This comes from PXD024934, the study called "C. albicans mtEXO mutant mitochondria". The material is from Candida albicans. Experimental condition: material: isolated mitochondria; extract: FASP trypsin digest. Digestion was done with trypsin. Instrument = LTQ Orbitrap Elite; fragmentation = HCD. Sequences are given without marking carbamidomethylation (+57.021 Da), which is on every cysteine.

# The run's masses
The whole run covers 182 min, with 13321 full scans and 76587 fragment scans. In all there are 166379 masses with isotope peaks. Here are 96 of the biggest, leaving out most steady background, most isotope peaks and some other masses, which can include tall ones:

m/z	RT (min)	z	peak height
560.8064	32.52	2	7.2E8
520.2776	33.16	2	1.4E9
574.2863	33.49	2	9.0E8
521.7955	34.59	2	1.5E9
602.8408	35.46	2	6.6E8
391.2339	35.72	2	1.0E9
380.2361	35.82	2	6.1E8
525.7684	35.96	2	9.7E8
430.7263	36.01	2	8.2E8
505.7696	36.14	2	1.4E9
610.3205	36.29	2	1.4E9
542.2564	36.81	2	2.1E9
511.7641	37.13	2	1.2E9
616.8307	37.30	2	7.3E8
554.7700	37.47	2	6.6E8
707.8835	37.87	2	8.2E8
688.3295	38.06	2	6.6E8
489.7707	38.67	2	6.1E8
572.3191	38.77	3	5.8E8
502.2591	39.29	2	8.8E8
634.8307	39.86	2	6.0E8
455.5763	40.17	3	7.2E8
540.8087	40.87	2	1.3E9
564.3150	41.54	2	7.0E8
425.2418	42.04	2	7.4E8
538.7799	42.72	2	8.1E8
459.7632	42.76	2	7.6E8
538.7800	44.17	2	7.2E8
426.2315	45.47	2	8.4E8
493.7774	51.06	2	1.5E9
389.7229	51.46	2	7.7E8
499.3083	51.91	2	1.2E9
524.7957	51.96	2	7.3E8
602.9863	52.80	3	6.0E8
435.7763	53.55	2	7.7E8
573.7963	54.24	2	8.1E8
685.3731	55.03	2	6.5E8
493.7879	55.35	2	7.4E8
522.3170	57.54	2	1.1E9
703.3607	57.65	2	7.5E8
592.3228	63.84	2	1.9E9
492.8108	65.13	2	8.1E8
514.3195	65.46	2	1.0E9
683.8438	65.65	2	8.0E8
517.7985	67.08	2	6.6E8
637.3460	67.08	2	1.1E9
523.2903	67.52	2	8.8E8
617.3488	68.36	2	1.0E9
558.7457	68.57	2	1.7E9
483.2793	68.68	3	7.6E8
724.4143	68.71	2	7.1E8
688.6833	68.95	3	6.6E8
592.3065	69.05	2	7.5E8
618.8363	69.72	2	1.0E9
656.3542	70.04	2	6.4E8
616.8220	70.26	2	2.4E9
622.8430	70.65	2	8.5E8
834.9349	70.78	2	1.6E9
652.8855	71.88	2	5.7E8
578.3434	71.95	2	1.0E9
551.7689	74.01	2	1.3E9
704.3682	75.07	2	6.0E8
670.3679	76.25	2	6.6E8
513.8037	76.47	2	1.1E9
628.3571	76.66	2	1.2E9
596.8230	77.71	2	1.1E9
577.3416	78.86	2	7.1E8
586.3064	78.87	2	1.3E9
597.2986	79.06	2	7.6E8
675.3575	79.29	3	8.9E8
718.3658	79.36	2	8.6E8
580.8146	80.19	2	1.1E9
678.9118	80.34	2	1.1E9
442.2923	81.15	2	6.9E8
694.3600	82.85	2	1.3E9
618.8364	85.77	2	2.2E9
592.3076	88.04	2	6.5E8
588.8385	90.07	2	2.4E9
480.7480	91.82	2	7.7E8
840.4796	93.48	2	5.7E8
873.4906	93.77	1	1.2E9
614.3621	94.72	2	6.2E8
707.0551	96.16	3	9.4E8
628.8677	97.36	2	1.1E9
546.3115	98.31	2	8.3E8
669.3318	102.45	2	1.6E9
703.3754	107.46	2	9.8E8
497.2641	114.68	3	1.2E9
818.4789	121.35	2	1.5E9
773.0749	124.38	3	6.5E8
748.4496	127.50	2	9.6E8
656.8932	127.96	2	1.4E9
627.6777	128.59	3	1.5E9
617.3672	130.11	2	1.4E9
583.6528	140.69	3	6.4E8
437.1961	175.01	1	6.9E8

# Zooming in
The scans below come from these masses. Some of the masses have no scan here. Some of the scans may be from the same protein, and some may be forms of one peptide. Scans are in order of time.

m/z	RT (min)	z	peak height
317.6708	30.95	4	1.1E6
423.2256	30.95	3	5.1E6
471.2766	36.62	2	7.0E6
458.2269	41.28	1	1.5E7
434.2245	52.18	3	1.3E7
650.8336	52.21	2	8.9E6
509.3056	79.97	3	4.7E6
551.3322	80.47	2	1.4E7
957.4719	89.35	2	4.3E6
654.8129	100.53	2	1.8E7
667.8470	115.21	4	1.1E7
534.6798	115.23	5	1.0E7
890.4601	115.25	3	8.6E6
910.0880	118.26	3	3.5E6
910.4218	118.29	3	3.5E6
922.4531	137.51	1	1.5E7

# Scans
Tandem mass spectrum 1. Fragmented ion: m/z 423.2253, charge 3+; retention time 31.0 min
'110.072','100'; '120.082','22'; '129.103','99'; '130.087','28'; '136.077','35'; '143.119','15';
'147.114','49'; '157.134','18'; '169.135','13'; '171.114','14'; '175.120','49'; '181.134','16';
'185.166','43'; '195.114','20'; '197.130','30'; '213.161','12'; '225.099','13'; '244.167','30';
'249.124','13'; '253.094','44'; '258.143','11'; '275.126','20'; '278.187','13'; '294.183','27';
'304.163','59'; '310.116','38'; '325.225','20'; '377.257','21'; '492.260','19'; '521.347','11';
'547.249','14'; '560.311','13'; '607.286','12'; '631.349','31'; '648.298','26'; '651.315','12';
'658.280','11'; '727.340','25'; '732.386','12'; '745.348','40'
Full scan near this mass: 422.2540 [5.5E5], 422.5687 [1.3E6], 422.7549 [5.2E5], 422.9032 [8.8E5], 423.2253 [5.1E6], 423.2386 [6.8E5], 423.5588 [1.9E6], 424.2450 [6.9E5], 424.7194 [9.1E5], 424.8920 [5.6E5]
Ions assigned: y1 +K 147.114; y2 +P 244.167; y6 732.386; b2 +DH 253.094; b3 +G 310.116; b6 +LID 651.315; y1-H2O 129.103; y1-NH3 130.087; a2 225.099; imm H 110.072
Sequence: DHGLIDVHHPK
Confidence: confident

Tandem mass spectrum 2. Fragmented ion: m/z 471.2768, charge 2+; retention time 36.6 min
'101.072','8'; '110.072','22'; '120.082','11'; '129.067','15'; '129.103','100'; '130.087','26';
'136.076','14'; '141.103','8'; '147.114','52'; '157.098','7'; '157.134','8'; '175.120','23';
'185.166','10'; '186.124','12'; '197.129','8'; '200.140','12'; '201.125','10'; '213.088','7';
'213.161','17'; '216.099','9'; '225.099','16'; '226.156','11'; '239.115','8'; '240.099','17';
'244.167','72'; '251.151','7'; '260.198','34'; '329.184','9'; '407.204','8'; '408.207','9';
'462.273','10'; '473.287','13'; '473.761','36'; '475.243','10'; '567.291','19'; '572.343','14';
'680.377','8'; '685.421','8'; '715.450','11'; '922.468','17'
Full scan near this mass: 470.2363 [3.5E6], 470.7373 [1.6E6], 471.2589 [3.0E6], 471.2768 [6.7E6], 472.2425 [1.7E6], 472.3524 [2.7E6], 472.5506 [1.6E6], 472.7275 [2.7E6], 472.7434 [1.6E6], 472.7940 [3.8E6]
Ions assigned: y1 +K 147.114; y2 +P 244.167; y5 +TNI 572.343; y6 +I 685.421; y1-H2O 129.103; y1-NH3 130.087; y2-H2O 226.156; b2-H2O 239.115; b2-NH3 240.099; b5-H2O 567.291; b6-H2O 680.377; a1 101.072; precursor-H2O(2+) 462.273; int. ITN 329.184
Sequence: QQITNIPK
Confidence: fairly confident

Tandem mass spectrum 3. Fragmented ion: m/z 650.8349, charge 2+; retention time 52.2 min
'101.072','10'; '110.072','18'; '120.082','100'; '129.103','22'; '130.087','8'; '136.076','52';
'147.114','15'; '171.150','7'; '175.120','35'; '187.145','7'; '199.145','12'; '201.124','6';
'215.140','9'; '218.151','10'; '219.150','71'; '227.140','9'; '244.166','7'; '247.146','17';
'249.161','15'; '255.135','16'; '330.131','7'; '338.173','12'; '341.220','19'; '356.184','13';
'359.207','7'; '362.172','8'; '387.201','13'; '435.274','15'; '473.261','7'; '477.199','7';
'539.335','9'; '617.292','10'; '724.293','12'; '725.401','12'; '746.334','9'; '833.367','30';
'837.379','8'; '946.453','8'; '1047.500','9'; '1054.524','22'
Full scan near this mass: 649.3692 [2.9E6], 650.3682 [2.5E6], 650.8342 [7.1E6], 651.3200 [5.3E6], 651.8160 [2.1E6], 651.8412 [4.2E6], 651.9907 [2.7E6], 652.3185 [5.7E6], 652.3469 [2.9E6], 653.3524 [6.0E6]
Ions assigned: y1 +K 147.114; y2 +A 218.151; y5 +HAI 539.335; y7 +AD 725.401; y10 +DDV 1054.524; b2 +FV 247.146; b3 +D 362.172; b4 +D 477.199; y1-H2O 129.103; y1-NH3 130.087; y2-NH3 201.124; a2 219.150; int. VDD 330.131; imm H 110.072; imm F 120.082
Sequence: FVDDVADHAIAK
Confidence: confident

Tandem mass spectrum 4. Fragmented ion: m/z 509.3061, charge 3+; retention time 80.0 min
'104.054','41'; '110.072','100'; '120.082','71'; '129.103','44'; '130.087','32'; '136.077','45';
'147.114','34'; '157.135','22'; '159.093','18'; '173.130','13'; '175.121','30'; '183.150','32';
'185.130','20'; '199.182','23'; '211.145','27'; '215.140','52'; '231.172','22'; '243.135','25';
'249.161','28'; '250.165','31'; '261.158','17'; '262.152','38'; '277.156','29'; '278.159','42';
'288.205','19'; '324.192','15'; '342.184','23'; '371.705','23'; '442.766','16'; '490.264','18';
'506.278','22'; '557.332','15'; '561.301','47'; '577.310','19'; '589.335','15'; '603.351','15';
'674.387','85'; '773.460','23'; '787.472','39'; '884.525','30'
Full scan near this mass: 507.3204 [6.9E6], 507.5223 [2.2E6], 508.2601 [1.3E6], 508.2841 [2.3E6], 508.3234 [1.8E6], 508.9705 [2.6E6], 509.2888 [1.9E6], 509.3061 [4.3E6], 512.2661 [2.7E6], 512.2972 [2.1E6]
Ions assigned: y1 +K 147.114; y5 557.332; b5 506.278; b7(2+) +VH 371.705; y1-H2O 129.103; y1-NH3 130.087; imm H 110.072
Sequence: HSIPAVHLLPELAK with an M+1 precursor
Confidence: doubtful

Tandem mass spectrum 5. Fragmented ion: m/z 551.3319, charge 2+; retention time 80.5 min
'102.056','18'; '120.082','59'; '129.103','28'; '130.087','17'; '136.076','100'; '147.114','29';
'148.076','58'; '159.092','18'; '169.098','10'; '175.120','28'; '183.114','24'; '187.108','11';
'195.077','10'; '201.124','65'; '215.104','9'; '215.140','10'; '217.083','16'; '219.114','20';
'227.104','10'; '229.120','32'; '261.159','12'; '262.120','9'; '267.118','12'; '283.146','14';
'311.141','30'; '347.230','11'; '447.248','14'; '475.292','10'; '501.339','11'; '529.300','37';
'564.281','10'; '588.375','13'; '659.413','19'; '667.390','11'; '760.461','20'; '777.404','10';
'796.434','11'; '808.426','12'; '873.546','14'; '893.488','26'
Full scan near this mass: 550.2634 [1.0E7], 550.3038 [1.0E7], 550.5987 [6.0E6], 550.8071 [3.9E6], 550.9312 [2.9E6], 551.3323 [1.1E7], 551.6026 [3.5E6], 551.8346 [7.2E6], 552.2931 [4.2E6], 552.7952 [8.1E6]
Ions assigned: y1 +K 147.114; y3 +SL 347.230; y4 +Q 475.292; y5 +I 588.375; y6 +A 659.413; y7 +T 760.461; y8 +L 873.546; b2 +EV 229.120; y1-H2O 129.103; y1-NH3 130.087; a1 102.056; a2 201.124
Sequence: EVLTAIQSLK
Confidence: confident

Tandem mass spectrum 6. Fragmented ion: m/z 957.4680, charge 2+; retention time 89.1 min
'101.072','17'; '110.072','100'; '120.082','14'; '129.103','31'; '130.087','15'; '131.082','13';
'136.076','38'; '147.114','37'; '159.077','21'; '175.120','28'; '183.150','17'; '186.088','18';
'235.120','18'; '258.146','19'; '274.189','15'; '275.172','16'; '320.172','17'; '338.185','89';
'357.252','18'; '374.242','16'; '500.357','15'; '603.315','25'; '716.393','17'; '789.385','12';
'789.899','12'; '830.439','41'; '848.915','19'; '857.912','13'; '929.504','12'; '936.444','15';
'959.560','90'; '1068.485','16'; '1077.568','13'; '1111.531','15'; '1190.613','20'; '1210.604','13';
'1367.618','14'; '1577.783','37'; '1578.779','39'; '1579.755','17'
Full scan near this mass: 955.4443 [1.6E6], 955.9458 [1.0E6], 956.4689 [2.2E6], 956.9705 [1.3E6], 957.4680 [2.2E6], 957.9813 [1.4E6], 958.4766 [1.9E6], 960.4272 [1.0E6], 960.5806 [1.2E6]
Ions assigned: y1 +K 147.114; y2 +Q 275.172; y3 +V 374.242; y5 +ND 603.315; y6 +L 716.393; y7 +N 830.439; y8 +V 929.504; y10 +NF 1190.613; y14(2+) 848.915; b2 +SA 159.077; y1-H2O 129.103; y1-NH3 130.087; y2-NH3 258.146; y13-H2O 1577.783; y13-NH3 1578.779; y13-H2O(2+) 789.385; a2 131.082; imm Q 101.072; imm F 120.082; imm Y 136.076
Sequence: SAGTNYQNFVNLNDVQK with an M+2 precursor
Confidence: leaning
Other contenders: SAGTN(+0.98)YQNFVNLNDVQK with an M+1 precursor (doubtful)

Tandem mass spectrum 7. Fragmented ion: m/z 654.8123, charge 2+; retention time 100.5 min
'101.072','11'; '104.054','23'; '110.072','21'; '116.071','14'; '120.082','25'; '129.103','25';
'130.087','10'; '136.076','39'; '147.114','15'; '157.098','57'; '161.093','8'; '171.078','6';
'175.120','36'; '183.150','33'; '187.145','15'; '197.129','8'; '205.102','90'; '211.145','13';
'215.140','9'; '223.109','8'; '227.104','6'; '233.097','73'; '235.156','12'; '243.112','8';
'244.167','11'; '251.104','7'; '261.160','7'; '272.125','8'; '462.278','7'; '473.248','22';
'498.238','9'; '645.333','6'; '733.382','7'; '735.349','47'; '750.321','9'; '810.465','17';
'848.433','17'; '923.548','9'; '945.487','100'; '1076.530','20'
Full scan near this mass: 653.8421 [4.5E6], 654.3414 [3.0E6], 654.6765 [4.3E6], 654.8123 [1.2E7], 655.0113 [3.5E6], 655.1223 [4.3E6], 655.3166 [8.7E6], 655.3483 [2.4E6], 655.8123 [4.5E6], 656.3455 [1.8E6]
Ions assigned: y1 +R 175.120; y6 735.349; y7 +I 848.433; y8 +P 945.487; y8(2+) 473.248; y9 +M 1076.530; b2 +TM 233.097; a2 205.102; int. PI-CO 183.150; int. PI 211.145; imm M 104.054
Sequence: TMMPISNLMDR
Confidence: confident

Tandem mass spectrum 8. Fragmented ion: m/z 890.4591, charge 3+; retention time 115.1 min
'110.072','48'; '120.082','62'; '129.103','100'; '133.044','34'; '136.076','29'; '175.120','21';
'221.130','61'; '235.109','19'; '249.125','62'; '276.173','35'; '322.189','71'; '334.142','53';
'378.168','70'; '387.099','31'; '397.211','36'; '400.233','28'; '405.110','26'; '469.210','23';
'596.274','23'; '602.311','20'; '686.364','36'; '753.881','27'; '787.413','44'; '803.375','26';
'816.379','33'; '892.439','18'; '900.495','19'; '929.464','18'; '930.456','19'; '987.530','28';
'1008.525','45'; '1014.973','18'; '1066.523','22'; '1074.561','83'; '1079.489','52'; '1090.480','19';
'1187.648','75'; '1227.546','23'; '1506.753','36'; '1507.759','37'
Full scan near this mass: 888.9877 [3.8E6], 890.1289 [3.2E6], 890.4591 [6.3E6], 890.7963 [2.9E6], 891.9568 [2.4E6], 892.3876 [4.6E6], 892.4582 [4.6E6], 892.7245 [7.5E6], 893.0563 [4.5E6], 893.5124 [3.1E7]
Ions assigned: y1 +R 175.120; y2 +F 322.189; y6 816.379; y7 +I 929.464; y8 +H 1066.523; y12 1506.753; y12(2+) 753.881; y17(2+) 1008.525; b2 +TF 249.125; b3 +E 378.168; a2 221.130; int. PLGE 397.211; imm H 110.072; imm F 120.082; y12 M+1 1507.759
Sequence: TFEFKPLGEIPETLHIHNQDFR with an M+1 precursor
Confidence: fairly confident

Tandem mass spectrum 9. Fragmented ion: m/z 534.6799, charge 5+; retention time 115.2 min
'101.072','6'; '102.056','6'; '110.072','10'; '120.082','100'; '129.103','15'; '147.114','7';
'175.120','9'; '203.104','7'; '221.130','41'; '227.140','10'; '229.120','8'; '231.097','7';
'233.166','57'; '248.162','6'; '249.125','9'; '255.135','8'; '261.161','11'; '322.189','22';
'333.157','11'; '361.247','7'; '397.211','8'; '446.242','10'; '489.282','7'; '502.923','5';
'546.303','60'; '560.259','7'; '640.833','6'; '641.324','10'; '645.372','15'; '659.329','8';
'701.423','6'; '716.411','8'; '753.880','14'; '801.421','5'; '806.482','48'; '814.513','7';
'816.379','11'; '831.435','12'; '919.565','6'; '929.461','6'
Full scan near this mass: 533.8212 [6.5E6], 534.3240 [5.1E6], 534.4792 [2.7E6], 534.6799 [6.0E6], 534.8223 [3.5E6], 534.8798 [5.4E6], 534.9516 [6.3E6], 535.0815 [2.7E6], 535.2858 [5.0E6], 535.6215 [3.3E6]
Ions assigned: y1 +R 175.120; y2 +F 322.189; y6 816.379; y7 +I 929.461; y10(2+) +TLH 640.833; y12(2+) +PE 753.880; y12(3+) 502.923; b2 +TF 249.125; y13-H2O(2+) 801.421; a2 221.130; int. PLGE 397.211; imm Q 101.072; imm E 102.056; imm H 110.072; imm F 120.082
Sequence: TFEFKPLGEIPETLHIHNQDFR with an M+1 precursor
Confidence: fairly confident

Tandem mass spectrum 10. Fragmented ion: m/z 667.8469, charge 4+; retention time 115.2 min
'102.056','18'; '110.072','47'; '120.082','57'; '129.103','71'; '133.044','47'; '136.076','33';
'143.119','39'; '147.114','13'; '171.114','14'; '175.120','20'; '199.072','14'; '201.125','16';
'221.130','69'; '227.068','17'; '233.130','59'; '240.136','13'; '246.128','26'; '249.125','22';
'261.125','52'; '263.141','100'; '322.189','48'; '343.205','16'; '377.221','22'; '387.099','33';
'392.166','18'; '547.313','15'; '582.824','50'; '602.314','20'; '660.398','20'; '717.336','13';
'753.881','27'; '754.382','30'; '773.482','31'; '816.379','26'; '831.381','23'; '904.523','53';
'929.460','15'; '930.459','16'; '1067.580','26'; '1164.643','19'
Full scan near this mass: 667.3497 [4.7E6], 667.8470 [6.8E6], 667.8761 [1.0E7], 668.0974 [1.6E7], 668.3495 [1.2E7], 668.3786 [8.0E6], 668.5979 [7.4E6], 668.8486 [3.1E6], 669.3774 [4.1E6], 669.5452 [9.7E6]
Ions assigned: y1 +R 175.120; y2 +F 322.189; y6 816.379; y7 +I 929.460; y12(2+) 753.881; b2 +TF 249.125; a2 221.130; imm E 102.056; imm H 110.072; imm F 120.082; y12(2+) M+1 754.382; y7 M+1 930.459
Sequence: TFEFKPLGEIPETLHIHNQDFR
Confidence: fairly confident
Probably mixed in: AVPYMLITEGIK, charge 2, m/z 667.88; its peaks: y1 147.114; b2 171.114; y5 547.313; y6 660.398; y7 773.482; y8 904.523; y9 1067.580; y10 1164.643

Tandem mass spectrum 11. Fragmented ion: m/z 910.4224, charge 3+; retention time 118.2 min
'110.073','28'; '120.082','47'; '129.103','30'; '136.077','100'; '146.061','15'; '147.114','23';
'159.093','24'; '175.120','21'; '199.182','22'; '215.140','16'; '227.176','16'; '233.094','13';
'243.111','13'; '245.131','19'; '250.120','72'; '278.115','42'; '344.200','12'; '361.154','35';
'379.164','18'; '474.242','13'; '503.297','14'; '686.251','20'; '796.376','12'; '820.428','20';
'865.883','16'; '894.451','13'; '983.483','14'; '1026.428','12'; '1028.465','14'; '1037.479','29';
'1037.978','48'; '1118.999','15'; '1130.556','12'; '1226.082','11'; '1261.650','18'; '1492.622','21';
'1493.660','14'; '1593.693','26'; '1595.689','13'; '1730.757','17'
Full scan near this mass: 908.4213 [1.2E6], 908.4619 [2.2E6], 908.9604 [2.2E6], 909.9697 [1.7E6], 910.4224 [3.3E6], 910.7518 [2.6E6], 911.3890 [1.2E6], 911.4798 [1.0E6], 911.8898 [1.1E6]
Ions assigned: y1 +R 175.120; y4 +SQL 503.297; y7 +STE 820.428; y8 +Y 983.483; y9 +F 1130.556; y13 1593.693; y14 +H 1730.757; y14(2+) 865.883; y17(2+) +PFV 1037.479; y18(2+) +Y 1118.999; y20(2+) +TL 1226.082; b2 +NY 278.115; b3 +T 379.164; y17-H2O(2+) 1028.465; b3-H2O 361.154; b4-H2O 474.242; a2 250.120; int. TL 215.140; int. PF 245.131; int. PFV 344.200; imm H 110.073; imm F 120.082; imm Y 136.077; y17(2+) M+1 1037.978
Sequence: NYTLYPFVHTCSDFYSTESQLR with an M+1 precursor
Confidence: confident

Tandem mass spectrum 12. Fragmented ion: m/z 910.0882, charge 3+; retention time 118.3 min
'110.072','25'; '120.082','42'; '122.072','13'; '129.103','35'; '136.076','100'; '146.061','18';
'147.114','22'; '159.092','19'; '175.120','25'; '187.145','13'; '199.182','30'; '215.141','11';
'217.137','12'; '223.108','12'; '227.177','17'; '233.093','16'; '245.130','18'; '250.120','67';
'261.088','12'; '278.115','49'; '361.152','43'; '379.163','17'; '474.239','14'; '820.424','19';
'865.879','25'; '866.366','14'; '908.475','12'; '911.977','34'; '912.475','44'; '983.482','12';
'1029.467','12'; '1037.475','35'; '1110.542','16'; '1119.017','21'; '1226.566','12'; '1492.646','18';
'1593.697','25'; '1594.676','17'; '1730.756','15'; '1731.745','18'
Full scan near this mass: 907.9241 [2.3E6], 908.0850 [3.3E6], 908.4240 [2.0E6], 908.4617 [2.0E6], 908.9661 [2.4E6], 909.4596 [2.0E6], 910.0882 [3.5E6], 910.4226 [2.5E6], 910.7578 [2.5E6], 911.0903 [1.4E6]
Ions assigned: y1 +R 175.120; y7 820.424; y8 +Y 983.482; y12 1492.646; y13 +T 1593.697; y14 +H 1730.756; y14(2+) 865.879; y17(2+) +PFV 1037.475; y18(2+) +Y 1119.017; b2 +NY 278.115; b3 +T 379.163; b2-NH3 261.088; b3-H2O 361.152; b4-H2O 474.239; a2 250.120; int. TL-CO 187.145; int. TL 215.141; int. PF-CO 217.137; int. PF 245.130; imm H 110.072; imm F 120.082; imm Y 136.076; y14 M+1 1731.745
Sequence: NYTLYPFVHTCSDFYSTESQLR
Confidence: fairly confident

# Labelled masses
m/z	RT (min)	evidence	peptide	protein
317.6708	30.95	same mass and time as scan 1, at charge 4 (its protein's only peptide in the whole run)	DHGLIDVHHPK	KEX1 (rests on one peptide)
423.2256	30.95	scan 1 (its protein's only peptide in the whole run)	DHGLIDVHHPK	KEX1 (rests on one peptide)
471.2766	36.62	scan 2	QQITNIPK	Uncharacterized protein (Q5APE9)
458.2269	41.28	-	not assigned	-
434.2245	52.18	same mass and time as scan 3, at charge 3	FVDDVADHAIAK	Uncharacterized protein (Q5APE9)
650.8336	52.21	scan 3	FVDDVADHAIAK	Uncharacterized protein (Q5APE9)
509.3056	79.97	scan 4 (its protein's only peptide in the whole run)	HSIPAVHLLPELAK with an M+1 precursor (only a guess)	KEX1, if the peptide is right (rests on one peptide)
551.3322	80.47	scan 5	EVLTAIQSLK	Uncharacterized protein (Q5APE9)
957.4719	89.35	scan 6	SAGTNYQNFVNLNDVQK with an M+2 precursor (uncertain)	Uncharacterized protein (Q5APE9)
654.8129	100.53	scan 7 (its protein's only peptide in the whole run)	TMMPISNLMDR	PRE10 (rests on one peptide)
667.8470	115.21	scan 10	TFEFKPLGEIPETLHIHNQDFR	Uncharacterized protein (Q5APE9)
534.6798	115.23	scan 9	TFEFKPLGEIPETLHIHNQDFR with an M+1 precursor	Uncharacterized protein (Q5APE9)
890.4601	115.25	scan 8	TFEFKPLGEIPETLHIHNQDFR with an M+1 precursor	Uncharacterized protein (Q5APE9)
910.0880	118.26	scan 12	NYTLYPFVHTCSDFYSTESQLR	Uncharacterized protein (Q5APE9)
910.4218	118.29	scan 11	NYTLYPFVHTCSDFYSTESQLR with an M+1 precursor	Uncharacterized protein (Q5APE9)
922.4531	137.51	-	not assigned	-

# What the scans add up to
- Scans 2, 3, 5, 6, 8, 9, 10, 11 and 12: 6 peptides of Uncharacterized protein (CAALFM_C109520CA, Q5APE9). These scans cover residues 63-87, 89-98, 148-159 and 277-320 of its 449 residues.